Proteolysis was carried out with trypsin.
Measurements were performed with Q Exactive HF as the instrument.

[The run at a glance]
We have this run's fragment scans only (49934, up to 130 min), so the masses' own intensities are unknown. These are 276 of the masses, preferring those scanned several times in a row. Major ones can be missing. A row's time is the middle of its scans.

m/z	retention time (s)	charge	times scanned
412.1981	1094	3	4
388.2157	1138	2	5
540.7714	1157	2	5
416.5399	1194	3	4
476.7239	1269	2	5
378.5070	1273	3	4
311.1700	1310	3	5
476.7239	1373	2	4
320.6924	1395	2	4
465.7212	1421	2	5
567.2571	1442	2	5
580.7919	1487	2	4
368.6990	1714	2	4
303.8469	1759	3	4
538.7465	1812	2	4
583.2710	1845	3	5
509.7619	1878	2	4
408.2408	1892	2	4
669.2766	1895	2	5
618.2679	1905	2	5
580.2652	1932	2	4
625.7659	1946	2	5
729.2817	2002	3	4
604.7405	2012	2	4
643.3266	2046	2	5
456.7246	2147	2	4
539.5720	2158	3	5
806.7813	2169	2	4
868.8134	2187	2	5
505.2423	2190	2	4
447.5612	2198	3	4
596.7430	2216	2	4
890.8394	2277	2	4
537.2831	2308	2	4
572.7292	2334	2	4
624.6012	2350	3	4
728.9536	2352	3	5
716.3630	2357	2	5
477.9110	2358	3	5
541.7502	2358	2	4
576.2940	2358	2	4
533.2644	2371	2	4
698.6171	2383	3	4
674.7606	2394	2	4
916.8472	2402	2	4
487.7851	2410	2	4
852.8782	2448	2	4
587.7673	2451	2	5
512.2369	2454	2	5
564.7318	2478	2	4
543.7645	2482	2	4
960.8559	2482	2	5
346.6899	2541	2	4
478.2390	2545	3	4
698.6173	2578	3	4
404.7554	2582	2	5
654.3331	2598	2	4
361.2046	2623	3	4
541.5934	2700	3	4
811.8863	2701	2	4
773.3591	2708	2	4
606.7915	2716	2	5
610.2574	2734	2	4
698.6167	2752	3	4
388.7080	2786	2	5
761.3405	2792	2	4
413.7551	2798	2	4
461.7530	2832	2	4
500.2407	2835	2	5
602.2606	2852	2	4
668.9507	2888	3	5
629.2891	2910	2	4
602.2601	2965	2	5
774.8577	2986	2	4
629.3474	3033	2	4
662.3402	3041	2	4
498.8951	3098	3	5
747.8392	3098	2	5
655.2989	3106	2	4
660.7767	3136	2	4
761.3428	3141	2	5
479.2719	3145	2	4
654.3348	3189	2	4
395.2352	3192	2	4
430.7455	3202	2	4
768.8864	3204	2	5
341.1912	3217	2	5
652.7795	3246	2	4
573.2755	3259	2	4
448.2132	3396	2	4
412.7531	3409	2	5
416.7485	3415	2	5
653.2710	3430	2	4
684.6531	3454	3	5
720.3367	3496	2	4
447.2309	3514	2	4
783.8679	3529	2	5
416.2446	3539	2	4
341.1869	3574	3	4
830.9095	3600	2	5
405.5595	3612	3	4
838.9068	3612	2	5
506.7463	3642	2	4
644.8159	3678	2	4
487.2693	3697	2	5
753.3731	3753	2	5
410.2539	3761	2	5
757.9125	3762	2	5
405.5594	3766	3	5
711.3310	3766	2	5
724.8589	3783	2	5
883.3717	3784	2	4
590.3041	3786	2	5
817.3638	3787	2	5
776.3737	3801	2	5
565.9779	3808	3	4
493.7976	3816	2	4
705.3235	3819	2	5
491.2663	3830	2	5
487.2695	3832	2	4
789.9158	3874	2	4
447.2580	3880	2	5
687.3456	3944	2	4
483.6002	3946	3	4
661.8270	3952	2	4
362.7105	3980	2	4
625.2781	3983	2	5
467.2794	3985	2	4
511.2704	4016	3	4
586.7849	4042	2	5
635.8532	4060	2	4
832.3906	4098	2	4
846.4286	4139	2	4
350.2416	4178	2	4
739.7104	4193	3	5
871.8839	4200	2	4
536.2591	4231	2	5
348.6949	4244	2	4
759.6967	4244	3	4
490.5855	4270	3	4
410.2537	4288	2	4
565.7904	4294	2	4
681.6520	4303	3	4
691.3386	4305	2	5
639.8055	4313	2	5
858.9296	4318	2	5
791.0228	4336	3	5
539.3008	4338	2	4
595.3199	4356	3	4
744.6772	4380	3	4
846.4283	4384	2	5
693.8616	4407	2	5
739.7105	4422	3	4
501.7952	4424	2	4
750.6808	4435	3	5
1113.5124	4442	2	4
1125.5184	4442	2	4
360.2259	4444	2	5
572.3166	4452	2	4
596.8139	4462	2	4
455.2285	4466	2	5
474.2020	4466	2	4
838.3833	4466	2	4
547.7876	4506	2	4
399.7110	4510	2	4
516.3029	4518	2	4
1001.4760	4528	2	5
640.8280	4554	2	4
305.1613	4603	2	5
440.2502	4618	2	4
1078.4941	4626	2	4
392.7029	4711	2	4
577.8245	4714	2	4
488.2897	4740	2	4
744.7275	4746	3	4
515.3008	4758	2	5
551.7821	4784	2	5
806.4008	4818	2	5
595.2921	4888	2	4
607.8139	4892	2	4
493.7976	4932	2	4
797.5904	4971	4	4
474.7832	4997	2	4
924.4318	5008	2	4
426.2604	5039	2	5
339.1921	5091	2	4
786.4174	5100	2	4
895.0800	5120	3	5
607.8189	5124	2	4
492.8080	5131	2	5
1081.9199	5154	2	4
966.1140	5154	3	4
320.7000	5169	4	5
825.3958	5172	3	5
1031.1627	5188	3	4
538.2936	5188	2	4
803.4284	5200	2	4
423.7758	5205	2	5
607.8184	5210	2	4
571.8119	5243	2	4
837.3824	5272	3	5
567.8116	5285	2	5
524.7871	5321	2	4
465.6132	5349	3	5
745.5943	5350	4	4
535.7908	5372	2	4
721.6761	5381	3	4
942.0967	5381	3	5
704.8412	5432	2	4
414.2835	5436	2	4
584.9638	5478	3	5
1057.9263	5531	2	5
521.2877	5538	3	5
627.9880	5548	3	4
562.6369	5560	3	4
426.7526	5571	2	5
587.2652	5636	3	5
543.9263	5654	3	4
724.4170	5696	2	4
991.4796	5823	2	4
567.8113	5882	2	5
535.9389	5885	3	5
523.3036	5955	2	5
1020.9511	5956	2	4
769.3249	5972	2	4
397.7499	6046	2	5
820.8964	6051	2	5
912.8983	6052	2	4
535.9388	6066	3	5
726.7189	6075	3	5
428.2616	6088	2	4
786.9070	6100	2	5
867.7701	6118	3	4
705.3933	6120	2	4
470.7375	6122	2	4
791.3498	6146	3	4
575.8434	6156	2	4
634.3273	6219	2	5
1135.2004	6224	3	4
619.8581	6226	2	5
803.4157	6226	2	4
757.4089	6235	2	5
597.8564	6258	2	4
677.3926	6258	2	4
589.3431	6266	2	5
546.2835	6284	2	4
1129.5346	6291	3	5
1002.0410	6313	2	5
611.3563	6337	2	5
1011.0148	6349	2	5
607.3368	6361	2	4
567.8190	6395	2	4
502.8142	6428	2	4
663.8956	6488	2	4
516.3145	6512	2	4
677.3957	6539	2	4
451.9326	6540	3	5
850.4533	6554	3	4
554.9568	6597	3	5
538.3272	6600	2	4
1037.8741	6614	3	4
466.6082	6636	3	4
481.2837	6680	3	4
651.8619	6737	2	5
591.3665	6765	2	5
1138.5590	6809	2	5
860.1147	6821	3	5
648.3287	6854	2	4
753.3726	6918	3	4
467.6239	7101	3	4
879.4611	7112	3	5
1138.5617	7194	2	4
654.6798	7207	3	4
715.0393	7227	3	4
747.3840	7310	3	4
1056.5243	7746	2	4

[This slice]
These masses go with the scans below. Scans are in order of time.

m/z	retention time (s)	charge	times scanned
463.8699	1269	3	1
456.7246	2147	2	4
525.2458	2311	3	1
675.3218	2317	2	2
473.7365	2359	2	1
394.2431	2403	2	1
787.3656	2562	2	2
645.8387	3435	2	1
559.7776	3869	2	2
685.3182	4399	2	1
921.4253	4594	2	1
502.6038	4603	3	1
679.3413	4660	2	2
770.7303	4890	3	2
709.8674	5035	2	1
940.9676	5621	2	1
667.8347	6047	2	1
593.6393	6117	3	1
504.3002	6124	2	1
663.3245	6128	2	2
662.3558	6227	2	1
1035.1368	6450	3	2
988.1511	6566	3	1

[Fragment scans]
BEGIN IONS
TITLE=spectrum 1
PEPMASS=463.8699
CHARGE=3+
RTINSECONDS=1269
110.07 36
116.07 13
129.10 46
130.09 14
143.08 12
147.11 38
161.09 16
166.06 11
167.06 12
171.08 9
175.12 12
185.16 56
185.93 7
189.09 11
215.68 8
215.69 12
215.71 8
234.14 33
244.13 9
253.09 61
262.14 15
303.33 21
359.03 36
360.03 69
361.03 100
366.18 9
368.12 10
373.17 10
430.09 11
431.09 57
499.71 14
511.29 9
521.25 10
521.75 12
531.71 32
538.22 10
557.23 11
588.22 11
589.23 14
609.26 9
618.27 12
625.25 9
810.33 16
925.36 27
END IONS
Top candidate: VIDHDGAGSM[Oxidation]EDK
Confidence: 0.99
Not ruled out: none
Ion assignments: 185.16 a2; 129.10 y1-H2O; 147.11 y1; 110.07 H immonium; 531.71 y10++; 925.36 y9; 810.33 y8; 262.14 y2; 589.23 y11++; 499.71 y10-CH4SO++; 130.09 y1-NH3; 618.27 y6-CH4SO; 557.23 y11-CH4SO++; 368.12 DHD internal; 538.22 y4; 373.17 y3-H2O; 366.18 IDH internal; 625.25 y5; 244.13 y2-H2O

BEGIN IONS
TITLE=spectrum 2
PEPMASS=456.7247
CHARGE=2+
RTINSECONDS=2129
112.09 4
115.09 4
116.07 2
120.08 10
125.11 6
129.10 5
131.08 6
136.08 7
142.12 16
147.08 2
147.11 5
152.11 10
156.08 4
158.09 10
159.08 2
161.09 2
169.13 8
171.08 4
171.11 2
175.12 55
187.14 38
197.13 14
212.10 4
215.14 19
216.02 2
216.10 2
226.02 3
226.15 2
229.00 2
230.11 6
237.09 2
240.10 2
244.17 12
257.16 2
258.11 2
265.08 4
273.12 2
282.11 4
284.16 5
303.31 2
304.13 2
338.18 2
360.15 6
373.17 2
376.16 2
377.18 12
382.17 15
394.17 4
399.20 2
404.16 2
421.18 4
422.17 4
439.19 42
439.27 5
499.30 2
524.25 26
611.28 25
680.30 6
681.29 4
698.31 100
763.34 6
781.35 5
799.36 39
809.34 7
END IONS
Top candidate: LTSSFSDR
Confidence: 0.99
Not ruled out: none
Ion assignments: 698.31 y6; 175.12 y1; 799.36 y7; 187.14 a2; 524.25 y4; 611.28 y5; 215.14 b2; 197.13 b2-H2O; 377.18 y3; 120.08 F immonium; 158.09 y1-NH3; 680.30 y6-H2O; 360.15 y3-NH3; 781.35 y7-H2O; 284.16 b3-H2O; 112.09 R-NH3 immonium; 273.12 y2-NH3

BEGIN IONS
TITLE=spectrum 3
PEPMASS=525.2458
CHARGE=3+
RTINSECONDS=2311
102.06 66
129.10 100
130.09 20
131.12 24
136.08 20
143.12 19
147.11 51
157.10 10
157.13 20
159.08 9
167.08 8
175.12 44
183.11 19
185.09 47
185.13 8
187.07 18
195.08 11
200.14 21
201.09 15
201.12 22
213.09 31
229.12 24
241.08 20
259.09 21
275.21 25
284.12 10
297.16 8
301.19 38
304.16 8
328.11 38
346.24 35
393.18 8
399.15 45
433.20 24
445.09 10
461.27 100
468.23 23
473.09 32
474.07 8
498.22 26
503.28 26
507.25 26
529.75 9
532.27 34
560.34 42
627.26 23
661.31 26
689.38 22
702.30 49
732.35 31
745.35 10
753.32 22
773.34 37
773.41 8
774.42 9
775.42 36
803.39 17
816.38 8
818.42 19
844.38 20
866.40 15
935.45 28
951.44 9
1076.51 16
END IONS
Top candidate: DPDAVEEEEVDAKK
Confidence: 0.98
Not ruled out: none
Ion assignments: 461.27 y4; 129.10 y1-H2O; 102.06 E immonium; 147.11 y1; 185.09 a2; 399.15 b4; 560.34 y5; 328.11 b3; 346.24 y3; 213.09 b2; 498.22 b5; 275.21 y2; 627.26 b6; 689.38 y6; 130.09 y1-NH3; 818.42 y7; 1076.51 y9; 195.08 b2-H2O; 284.12 PDA internal; 529.75 y9-H2O++

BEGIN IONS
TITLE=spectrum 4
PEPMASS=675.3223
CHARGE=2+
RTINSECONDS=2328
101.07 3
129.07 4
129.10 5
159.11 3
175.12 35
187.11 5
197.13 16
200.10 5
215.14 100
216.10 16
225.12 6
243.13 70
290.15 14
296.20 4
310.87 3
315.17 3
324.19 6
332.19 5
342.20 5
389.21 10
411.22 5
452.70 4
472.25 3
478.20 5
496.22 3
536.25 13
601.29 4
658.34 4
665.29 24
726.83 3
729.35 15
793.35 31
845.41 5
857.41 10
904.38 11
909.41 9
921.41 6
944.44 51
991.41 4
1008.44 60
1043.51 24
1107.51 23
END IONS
Top candidate: EIVSQQEM[Oxidation]VDR
Confidence: 0.99
Not ruled out: none
Ion assignments: 215.14 a2; 243.13 b2; 1008.44 y8; 944.44 y8-CH4SO; 175.12 y1; 793.35 y6; 665.29 y5; 1043.51 y9-CH4SO; 1107.51 y9; 216.10 SQ internal; 729.35 y6-CH4SO; 290.15 y2; 536.25 y4; 904.38 y7-NH3; 857.41 y7-CH4SO; 389.21 y3; 921.41 y7; 225.12 b2-H2O; 324.19 b3-H2O; 411.22 b4-H2O; 187.11 VS internal; 342.20 b3; 601.29 y5-CH4SO; 991.41 y8-NH3; 472.25 y4-CH4SO; 101.07 Q immonium; 496.22 y8-NH3++; 315.17 VSQ internal; 159.11 VS-CO internal

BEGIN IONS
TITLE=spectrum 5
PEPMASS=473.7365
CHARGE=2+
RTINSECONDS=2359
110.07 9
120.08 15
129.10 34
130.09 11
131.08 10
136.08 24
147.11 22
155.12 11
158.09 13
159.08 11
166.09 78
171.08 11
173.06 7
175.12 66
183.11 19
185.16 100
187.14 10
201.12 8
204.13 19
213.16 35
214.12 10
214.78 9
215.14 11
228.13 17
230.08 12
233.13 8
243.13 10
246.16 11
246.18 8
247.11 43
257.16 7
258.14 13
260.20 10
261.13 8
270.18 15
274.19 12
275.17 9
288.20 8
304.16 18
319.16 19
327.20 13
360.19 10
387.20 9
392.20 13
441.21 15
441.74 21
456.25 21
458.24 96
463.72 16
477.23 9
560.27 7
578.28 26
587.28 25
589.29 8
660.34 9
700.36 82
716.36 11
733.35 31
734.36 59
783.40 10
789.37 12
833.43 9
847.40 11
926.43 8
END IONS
Top candidate: VM[Oxidation]LEPGER
Confidence: 0.99
Not ruled out: none
Ion assignments: 458.24 y4; 700.36 y6; 175.12 y1; 247.11 b2; 587.28 y5; 441.74 parent-CH4SO++; 183.11 b2-CH4SO; 304.16 y2; 441.21 y4-NH3; 158.09 y1-NH3; 847.40 y7; 360.19 b3; 783.40 y7-CH4SO

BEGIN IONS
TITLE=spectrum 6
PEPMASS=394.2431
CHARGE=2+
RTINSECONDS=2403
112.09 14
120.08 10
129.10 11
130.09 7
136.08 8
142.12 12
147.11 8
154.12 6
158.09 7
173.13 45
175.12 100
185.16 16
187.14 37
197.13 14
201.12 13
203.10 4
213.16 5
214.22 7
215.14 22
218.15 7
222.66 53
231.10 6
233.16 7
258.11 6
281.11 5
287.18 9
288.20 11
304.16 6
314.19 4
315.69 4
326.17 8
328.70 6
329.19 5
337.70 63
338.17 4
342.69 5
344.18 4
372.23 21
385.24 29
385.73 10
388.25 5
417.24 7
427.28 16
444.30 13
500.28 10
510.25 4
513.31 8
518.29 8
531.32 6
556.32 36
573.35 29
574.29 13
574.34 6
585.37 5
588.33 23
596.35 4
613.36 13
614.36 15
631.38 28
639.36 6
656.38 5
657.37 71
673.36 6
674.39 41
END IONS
Top candidate: unknown

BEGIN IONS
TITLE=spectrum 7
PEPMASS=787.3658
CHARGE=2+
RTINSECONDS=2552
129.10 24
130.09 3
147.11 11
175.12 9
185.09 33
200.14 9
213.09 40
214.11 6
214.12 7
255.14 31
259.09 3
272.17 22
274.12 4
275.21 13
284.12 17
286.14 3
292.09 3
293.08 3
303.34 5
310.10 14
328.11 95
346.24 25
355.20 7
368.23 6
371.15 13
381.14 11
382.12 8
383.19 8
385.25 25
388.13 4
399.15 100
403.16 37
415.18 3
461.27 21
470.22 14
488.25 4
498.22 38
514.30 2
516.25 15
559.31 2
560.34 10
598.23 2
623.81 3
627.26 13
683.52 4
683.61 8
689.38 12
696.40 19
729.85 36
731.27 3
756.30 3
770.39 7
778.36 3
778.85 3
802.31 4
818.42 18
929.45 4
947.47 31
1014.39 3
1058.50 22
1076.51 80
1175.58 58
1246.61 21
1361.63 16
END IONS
Same neutral mass as scan 3, at another charge, but 4 min later. Recurring here: scan 3's y1, y2, y3, y4, y5, y6, y7 and y9.
Top candidate: DPDAVEEEEVDAKK
Confidence: 0.99
Not ruled out: none
Ion assignments: 399.15 b4; 328.11 b3; 1076.51 y9; 1175.58 y10; 213.09 b2; 498.22 b5; 729.85 y13++; 185.09 a2; 947.47 y8; 346.24 y3; 129.10 y1-H2O; 1058.50 y9-H2O; 1246.61 y11; 461.27 y4; 818.42 y7; 284.12 PDA internal; 1361.63 y12; 310.10 b3-H2O; 470.22 a5; 627.26 b6; 371.15 a4; 275.21 y2; 689.38 y6; 381.14 b4-H2O; 147.11 y1; 560.34 y5; 200.14 AK internal; 383.19 PDAV internal; 929.45 y8-H2O; 388.13 EEE internal; 756.30 b7; 130.09 y1-NH3; 778.85 parent-NH3++; 286.14 DAV internal; 1014.39 b9; 623.81 y11++; 415.18 DAVE internal; 259.09 EE internal; 778.36 parent-H2O++

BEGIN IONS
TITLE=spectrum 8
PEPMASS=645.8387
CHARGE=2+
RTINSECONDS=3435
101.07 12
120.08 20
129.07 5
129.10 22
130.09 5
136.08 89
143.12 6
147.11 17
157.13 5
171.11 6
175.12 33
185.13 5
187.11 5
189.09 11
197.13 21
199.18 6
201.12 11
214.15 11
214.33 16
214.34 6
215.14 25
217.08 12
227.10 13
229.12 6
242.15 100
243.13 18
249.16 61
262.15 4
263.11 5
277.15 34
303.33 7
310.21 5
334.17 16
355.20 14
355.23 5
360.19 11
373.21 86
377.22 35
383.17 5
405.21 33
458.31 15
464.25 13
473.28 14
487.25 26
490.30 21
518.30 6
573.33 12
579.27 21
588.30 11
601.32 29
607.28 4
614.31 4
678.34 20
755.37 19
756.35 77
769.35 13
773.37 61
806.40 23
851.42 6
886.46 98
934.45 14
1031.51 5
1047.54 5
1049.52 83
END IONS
Top candidate: AGIYLQGTNPEK
Confidence: 0.99
Not ruled out: none
Ion assignments: 242.15 b3; 886.46 y8; 136.08 Y immonium; 373.21 y3; 1049.52 y9; 756.35 y7-NH3; 773.37 y7; 249.16 IY-CO internal; 377.22 a4; 277.15 IY internal; 405.21 b4; 487.25 y4; 129.10 y1-H2O; 490.30 a5; 755.37 y7-H2O; 147.11 y1; 334.17 GIY internal; 355.20 y3-H2O; 227.10 PE internal; 101.07 a2; 214.15 a3; 588.30 y5; 143.12 GI-CO internal; 171.11 GI internal; 518.30 b5; 129.07 b2; 1031.51 y9-H2O; 130.09 y1-NH3

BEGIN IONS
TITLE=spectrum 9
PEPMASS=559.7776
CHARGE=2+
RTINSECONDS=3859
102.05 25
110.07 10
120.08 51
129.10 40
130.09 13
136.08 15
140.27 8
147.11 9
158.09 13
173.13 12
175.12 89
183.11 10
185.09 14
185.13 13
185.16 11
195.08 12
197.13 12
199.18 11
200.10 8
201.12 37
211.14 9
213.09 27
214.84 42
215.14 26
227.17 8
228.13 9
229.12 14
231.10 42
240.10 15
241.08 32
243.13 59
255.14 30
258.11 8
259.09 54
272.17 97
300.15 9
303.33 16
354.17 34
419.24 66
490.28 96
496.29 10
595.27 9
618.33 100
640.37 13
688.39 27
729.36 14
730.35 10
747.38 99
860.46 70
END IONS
Top candidate: EELEQAFPR
Confidence: 0.99
Not ruled out: none
Ion assignments: 618.33 y5; 747.38 y6; 272.17 y2; 490.28 y4; 175.12 y1; 860.46 y7; 419.24 y3; 243.13 EL internal; 259.09 b2; 120.08 F immonium; 231.10 a2; 354.17 b3-H2O; 241.08 b2-H2O; 255.14 y2-NH3; 215.14 EL-CO internal; 102.05 a1; 240.10 EQ-H2O internal; 729.36 y6-H2O; 158.09 y1-NH3; 730.35 y6-NH3; 200.10 QA internal; 258.11 EQ internal

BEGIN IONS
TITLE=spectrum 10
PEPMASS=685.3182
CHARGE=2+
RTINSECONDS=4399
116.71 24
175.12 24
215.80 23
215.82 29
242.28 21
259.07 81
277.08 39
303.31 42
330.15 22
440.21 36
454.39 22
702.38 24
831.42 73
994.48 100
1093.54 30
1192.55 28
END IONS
Top candidate: EM[Oxidation]VYEDLVAER
Confidence: 0.99
Not ruled out: none
Ion assignments: 994.48 y8; 259.07 b2-H2O; 831.42 y7; 277.08 b2; 1093.54 y9; 175.12 y1; 702.38 y6

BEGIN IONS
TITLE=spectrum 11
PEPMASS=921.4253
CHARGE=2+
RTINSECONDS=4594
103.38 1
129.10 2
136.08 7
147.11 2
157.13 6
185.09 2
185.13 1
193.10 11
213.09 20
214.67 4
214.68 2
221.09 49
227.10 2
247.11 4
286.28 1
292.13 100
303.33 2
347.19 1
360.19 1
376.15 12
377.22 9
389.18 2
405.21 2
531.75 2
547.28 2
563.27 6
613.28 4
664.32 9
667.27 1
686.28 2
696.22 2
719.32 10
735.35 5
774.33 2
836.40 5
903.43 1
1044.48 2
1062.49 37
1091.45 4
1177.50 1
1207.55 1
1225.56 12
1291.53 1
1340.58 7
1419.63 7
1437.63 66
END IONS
Top candidate: GYAIPDYPETATTDAEK
Confidence: 0.99
Not ruled out: none
Ion assignments: 292.13 b3; 1437.63 y13; 221.09 b2; 1062.49 y10; 213.09 PD internal; 1225.56 y11; 376.15 PDY internal; 193.10 a2; 719.32 y13++; 377.22 a4; 664.32 y6; 136.08 Y immonium; 1419.63 y13-H2O; 1340.58 y12; 563.27 y5; 157.13 AI-CO internal; 836.40 y8; 735.35 y7; 613.28 y11++; 405.21 b4; 531.75 y10++; 147.11 y1; 1044.48 y10-H2O; 129.10 y1-H2O; 227.10 PE internal; 185.09 PD-CO internal; 1207.55 y11-H2O; 185.13 AI internal; 347.19 y3

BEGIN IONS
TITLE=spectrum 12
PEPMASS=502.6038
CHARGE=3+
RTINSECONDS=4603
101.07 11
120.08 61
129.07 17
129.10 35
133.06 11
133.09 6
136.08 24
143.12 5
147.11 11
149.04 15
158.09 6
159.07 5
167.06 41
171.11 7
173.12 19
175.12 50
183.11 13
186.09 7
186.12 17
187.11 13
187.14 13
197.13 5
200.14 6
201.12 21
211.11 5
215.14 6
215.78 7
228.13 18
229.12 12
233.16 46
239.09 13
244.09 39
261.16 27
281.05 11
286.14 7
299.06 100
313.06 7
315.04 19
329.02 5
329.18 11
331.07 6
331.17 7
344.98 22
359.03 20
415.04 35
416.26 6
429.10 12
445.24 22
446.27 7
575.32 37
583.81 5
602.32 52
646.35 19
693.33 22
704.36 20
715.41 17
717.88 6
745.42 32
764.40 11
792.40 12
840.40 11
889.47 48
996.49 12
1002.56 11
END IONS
Top candidate: AGDLFIGKEEASLR
Confidence: 0.99
Not ruled out: none
Ion assignments: 120.08 F immonium; 175.12 y1; 889.47 y8; 244.09 b3; 575.32 y5; 445.24 y8++; 704.36 y6; 129.07 b2; 1002.56 y9; 101.07 a2; 446.27 y4; 286.14 GDL internal; 158.09 y1-NH3; 717.88 y13++

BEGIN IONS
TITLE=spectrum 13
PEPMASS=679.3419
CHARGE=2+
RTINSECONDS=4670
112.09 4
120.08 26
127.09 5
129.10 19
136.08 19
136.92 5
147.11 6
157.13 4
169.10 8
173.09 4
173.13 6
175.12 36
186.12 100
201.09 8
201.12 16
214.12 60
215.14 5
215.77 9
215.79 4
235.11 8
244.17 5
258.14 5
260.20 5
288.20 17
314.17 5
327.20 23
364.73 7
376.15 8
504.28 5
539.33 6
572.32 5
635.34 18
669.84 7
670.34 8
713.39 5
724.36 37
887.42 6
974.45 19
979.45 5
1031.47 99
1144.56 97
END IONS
Top candidate: NVLGSYGYSEIR
Confidence: 0.99
Not ruled out: none
Ion assignments: 186.12 a2; 1031.47 y9; 1144.56 y10; 214.12 b2; 724.36 y6; 175.12 y1; 327.20 b3; 136.08 Y immonium; 974.45 y8; 288.20 y2; 670.34 parent-H2O++; 887.42 y7; 504.28 y4; 258.14 LGS internal; 112.09 R-NH3 immonium

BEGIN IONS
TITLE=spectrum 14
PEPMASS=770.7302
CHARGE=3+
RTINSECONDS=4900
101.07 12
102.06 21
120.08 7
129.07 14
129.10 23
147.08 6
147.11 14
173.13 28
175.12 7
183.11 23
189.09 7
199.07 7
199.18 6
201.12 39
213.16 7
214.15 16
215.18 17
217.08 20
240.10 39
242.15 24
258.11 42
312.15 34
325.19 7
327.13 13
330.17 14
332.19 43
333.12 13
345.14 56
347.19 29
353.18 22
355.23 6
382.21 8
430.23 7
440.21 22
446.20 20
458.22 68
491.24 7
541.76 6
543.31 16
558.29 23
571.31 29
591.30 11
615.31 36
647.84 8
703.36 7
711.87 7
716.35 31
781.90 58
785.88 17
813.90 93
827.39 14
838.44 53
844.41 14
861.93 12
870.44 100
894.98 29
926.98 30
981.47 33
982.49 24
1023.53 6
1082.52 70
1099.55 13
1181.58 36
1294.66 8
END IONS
Top candidate: LSEQILGM[Oxidation]QLVTHQTGPEGQK
Confidence: 0.99
Not ruled out: none
Ion assignments: 870.44 y16++; 813.90 y15++; 1082.52 y10; 458.22 b4; 781.90 y15-CH4SO++; 345.14 SEQ internal; 838.44 y16-CH4SO++; 332.19 y3; 258.11 EQ internal; 240.10 EQ-H2O internal; 201.12 b2; 1181.58 y11; 615.31 y6; 312.15 b3-H2O; 981.47 y9; 716.35 y7; 926.98 y17++; 894.98 y17-CH4SO++; 571.31 b5; 173.13 a2; 242.15 QI internal; 982.49 y18-NH3++; 129.10 y1-H2O; 183.11 b2-H2O; 558.29 y5; 440.21 b4-H2O; 102.06 E immonium; 217.08 SE internal; 446.20 LGM[Oxidation]Q internal; 214.15 QI-CO internal; 543.31 a5; 844.41 y8; 330.17 b3; 147.11 y1; 827.39 y8-NH3; 333.12 GM[Oxidation]Q internal; 327.13 SEQ-H2O internal; 101.07 Q immonium; 591.30 y11++; 1294.66 y12; 647.84 y12++; 199.07 SE-H2O internal; 703.36 y13-NH3++; 430.23 a4; 491.24 y9++; 711.87 y13++; 213.16 LV internal; 189.09 SE-CO internal; 541.76 y10++; 355.23 QIL internal

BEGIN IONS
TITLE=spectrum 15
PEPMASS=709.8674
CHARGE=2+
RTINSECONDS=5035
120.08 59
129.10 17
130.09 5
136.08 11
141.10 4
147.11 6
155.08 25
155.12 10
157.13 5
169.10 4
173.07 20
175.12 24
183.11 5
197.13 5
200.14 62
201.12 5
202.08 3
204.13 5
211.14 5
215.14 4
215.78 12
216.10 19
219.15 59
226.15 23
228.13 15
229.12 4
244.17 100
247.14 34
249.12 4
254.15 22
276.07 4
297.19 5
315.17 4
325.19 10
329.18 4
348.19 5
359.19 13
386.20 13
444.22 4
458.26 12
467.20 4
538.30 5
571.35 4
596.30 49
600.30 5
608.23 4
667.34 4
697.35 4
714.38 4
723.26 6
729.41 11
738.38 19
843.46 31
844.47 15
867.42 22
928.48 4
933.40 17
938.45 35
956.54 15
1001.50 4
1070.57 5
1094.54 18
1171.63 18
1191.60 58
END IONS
Top candidate: no confident match

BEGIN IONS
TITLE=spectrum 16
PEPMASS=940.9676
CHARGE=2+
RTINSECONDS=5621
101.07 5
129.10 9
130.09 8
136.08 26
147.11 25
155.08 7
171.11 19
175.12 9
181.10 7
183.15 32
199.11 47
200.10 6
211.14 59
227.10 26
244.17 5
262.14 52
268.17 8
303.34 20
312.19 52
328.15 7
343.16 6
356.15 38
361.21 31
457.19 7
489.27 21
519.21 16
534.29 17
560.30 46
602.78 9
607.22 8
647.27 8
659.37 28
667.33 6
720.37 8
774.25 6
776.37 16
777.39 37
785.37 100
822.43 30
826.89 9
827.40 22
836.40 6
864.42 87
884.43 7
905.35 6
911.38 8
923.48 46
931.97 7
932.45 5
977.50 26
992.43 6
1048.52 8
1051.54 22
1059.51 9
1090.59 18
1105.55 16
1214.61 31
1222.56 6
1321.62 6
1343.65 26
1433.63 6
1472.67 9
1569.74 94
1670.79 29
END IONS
Top candidate: LPTPEEYQTYVAQVDK
Confidence: 0.99
Not ruled out: none
Ion assignments: 785.37 y13++; 1569.74 y13; 211.14 b2; 312.19 b3; 262.14 y2; 199.11 PT internal; 923.48 y8; 560.30 y5; 356.15 PEE internal; 183.15 a2; 361.21 y3; 1214.61 y10; 822.43 y7; 1670.79 y14; 659.37 y6; 136.08 Y immonium; 1343.65 y11; 227.10 PE internal; 147.11 y1; 1051.54 y9; 489.27 y4; 171.11 VA internal; 776.37 y13-H2O++; 519.21 PEEY internal; 826.89 y14-H2O++; 129.10 y1-H2O; 1059.51 b9; 647.27 PEEYQ internal; 130.09 y1-NH3; 457.19 TPEE internal; 181.10 PT-H2O internal; 328.15 TPE internal; 931.97 parent-H2O++; 884.43 y15++; 1321.62 b11; 667.33 b6; 1222.56 b10; 343.16 QVD internal; 200.10 AQ internal; 101.07 Q immonium; 932.45 parent-NH3++

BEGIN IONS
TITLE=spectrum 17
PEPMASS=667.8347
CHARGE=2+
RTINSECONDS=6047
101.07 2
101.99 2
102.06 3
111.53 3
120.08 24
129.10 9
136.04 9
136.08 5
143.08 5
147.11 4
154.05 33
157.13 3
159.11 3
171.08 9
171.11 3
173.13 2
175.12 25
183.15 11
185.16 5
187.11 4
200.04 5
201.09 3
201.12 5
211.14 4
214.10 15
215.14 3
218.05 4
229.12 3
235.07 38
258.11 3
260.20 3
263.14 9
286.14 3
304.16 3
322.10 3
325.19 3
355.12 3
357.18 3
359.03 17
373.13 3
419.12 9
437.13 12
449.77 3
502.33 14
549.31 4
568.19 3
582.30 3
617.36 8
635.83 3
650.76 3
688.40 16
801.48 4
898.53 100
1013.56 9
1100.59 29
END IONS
Top candidate: SM[Oxidation]SDPIADLLTR
Confidence: 0.99
Not ruled out: none
Ion assignments: 898.53 y8; 235.07 b2; 1100.59 y10; 175.12 y1; 688.40 y6; 502.33 y4; 437.13 b4; 183.15 PI-CO internal; 171.08 b2-CH4SO; 1013.56 y9; 419.12 b4-H2O; 617.36 y5; 201.12 DL-CO internal; 211.14 PI internal; 801.48 y7; 449.77 y8++; 215.14 LT internal; 322.10 b3; 258.11 b3-CH4SO; 373.13 b4-CH4SO; 229.12 DL internal

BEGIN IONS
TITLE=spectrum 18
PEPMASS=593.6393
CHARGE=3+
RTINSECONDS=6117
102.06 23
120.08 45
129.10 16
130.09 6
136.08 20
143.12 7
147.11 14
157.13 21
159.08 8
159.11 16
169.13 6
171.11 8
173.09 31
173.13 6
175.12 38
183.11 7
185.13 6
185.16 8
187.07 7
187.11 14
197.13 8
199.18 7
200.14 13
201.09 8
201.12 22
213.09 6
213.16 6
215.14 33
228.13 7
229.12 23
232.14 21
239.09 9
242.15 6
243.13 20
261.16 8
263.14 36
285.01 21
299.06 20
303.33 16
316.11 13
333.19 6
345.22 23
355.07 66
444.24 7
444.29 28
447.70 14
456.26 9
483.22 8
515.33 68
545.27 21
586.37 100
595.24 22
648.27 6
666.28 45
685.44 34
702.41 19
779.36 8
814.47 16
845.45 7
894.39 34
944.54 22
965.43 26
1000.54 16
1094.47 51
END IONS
Top candidate: HTGPSDALDAEVAAVIGR
Confidence: 0.99
Not ruled out: none
Ion assignments: 586.37 y6; 515.33 y5; 1094.47 b11; 666.28 b7; 175.12 y1; 685.44 y7; 894.39 b9; 173.09 AE-CO internal; 444.29 y4; 965.43 b10; 102.06 E immonium; 345.22 y3; 229.12 LD internal; 595.24 b6; 201.12 LD-CO internal; 232.14 y2; 157.13 AL-CO internal; 814.47 y8; 1000.54 y10; 447.70 b9++; 316.11 DAE internal; 779.36 b8; 159.08 TG internal; 185.16 VI-CO internal; 171.11 VA internal; 201.09 AE internal; 483.22 b10++; 187.07 DA internal; 143.12 VA-CO internal; 213.16 VI internal; 648.27 b7-H2O; 242.15 VAA internal; 185.13 AL internal

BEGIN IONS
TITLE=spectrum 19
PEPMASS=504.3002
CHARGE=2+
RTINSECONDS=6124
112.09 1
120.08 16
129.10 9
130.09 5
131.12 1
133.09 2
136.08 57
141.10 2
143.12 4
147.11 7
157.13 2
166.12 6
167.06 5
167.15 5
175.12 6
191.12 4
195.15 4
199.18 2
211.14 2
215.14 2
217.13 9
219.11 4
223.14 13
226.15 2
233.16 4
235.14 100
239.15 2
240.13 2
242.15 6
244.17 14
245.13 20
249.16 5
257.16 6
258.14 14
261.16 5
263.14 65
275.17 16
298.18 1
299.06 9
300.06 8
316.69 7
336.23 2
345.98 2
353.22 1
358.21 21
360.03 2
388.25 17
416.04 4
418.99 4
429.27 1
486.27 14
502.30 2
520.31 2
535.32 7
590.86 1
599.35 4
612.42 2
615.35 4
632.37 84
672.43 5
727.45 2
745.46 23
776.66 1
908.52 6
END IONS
Top candidate: VYIPFLQK
Confidence: 0.99
Not ruled out: none
Ion assignments: 235.14 a2; 632.37 y5; 263.14 b2; 136.08 Y immonium; 745.46 y6; 358.21 b3-H2O; 245.13 b2-H2O; 388.25 y3; 275.17 y2; 120.08 F immonium; 258.14 y2-NH3; 486.27 PFLQ internal; 129.10 y1-H2O; 147.11 y1; 535.32 y4; 316.69 y5++; 242.15 LQ internal; 257.16 y2-H2O; 908.52 y7; 130.09 y1-NH3; 261.16 FL internal; 233.16 FL-CO internal; 615.35 y5-NH3; 211.14 IP internal

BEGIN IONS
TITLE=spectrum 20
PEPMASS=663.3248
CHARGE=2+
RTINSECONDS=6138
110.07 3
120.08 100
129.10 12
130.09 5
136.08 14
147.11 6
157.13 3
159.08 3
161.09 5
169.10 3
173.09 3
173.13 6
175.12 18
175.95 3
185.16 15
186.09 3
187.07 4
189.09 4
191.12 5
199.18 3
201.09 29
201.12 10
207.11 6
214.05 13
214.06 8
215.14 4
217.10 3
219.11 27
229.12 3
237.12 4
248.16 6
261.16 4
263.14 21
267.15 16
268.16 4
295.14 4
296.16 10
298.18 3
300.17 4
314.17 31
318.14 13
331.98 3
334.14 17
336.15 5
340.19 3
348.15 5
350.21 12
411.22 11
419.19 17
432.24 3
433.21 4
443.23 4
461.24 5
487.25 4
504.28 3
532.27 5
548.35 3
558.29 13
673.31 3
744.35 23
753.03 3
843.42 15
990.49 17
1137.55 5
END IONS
Top candidate: TSFFVADFYTK
Confidence: 0.99
Not ruled out: none
Ion assignments: 120.08 F immonium; 744.35 y6; 990.49 y8; 334.14 ADF internal; 843.42 y7; 136.08 Y immonium; 558.29 y4; 318.14 b3-H2O; 129.10 y1-H2O; 411.22 y3; 248.16 y2; 147.11 y1; 161.09 a2; 1137.55 y9; 336.15 b3; 130.09 y1-NH3; 433.21 FVAD internal; 189.09 b2; 673.31 y5

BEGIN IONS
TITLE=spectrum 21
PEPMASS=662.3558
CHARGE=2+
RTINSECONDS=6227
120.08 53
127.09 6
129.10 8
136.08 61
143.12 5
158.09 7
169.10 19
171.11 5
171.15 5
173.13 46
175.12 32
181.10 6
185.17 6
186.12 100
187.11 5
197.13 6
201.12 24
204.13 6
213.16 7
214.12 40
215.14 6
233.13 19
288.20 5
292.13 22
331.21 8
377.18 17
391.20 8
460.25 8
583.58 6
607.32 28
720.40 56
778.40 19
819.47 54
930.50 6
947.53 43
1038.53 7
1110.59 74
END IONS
Top candidate: NVYQVIFEGVR
Confidence: 0.99
Not ruled out: none
Ion assignments: 186.12 a2; 1110.59 y9; 136.08 Y immonium; 720.40 y6; 819.47 y7; 120.08 F immonium; 947.53 y8; 214.12 b2; 175.12 y1; 607.32 y5; 292.13 YQ internal; 377.18 b3; 331.21 y3; 460.25 y4; 391.20 VYQ internal; 213.16 VI internal; 158.09 y1-NH3; 185.17 VI-CO internal; 930.50 y8-NH3

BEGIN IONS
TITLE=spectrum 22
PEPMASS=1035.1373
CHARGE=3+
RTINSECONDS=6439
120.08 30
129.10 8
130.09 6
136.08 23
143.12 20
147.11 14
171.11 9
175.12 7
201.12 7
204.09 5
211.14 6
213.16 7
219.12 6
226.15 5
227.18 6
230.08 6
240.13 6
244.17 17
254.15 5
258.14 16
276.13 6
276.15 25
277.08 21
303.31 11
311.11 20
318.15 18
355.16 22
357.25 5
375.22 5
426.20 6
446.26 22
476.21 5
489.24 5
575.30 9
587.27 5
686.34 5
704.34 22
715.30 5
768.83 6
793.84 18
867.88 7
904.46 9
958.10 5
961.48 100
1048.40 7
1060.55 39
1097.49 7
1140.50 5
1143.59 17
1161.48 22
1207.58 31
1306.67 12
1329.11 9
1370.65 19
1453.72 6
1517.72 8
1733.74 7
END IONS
Top candidate: GIM[Oxidation]EGEYDHLPEQAFYM[Oxidation]VGSIEEAVEK
Confidence: 0.99
Not ruled out: none
Ion assignments: 961.48 y9; 1060.55 y10; 1207.58 y11; 120.08 F immonium; 276.15 y2; 136.08 Y immonium; 355.16 PEQ internal; 1161.48 b10; 704.34 y6; 446.26 y4; 277.08 M[Oxidation]E internal; 311.11 YM[Oxidation] internal; 143.12 a2; 1370.65 y12; 318.15 b3; 793.84 b14++; 1143.59 y11-CH4SO; 258.14 y2-H2O; 147.11 y1; 904.46 y8; 171.11 b2; 575.30 y5; 1329.11 y23++; 129.10 y1-H2O; 1517.72 y13; 1733.74 b15; 1048.40 b9; 1097.49 b10-CH4SO; 201.12 SI internal; 130.09 y1-NH3; 211.14 LP internal; 1453.72 y13-CH4SO; 426.20 PEQA internal; 686.34 y6-H2O; 375.22 y3; 476.21 EQAF internal; 254.15 b3-CH4SO

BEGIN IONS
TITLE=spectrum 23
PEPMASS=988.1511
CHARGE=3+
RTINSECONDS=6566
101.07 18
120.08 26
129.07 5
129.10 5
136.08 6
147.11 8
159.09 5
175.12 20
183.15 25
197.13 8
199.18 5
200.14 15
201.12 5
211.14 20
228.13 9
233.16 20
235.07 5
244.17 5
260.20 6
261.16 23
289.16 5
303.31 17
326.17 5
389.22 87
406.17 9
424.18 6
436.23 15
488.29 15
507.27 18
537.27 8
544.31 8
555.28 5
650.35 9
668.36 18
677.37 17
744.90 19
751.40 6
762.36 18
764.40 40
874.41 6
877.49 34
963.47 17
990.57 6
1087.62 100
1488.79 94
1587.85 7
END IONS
Top candidate: EGPGTLITIDEEESM[Oxidation]EQPIISGIAFNR
Confidence: 0.90
Not ruled out: none
Ion assignments: 1087.62 y10; 389.22 GIAF internal; 764.40 y7; 877.49 y8; 120.08 F immonium; 183.15 PI-CO internal; 211.14 PI internal; 175.12 y1; 507.27 y4; 101.07 Q immonium; 668.36 b7; 677.37 y6; 436.23 y3; 650.35 b7-H2O; 537.27 b6-H2O; 544.31 y10++; 751.40 b8-H2O; 424.18 b5-H2O; 990.57 y9; 235.07 SM[Oxidation] internal; 555.28 b6; 201.12 IS internal; 289.16 y2

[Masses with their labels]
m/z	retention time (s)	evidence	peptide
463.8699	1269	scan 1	VIDHDGAGSM[Oxidation]EDK
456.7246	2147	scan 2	LTSSFSDR
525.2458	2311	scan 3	DPDAVEEEEVDAKK
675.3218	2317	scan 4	EIVSQQEM[Oxidation]VDR
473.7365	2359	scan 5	VM[Oxidation]LEPGER
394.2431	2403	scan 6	no label
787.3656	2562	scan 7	DPDAVEEEEVDAKK
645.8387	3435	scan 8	AGIYLQGTNPEK
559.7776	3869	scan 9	EELEQAFPR
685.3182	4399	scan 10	EM[Oxidation]VYEDLVAER
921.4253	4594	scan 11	GYAIPDYPETATTDAEK
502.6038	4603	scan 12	AGDLFIGKEEASLR
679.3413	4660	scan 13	NVLGSYGYSEIR
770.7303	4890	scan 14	LSEQILGM[Oxidation]QLVTHQTGPEGQK
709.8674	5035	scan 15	no label
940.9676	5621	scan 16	LPTPEEYQTYVAQVDK
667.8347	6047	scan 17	SM[Oxidation]SDPIADLLTR
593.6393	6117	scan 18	HTGPSDALDAEVAAVIGR
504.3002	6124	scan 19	VYIPFLQK
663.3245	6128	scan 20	TSFFVADFYTK
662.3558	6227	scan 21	NVYQVIFEGVR
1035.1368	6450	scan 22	GIM[Oxidation]EGEYDHLPEQAFYM[Oxidation]VGSIEEAVEK
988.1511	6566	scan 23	EGPGTLITIDEEESM[Oxidation]EQPIISGIAFNR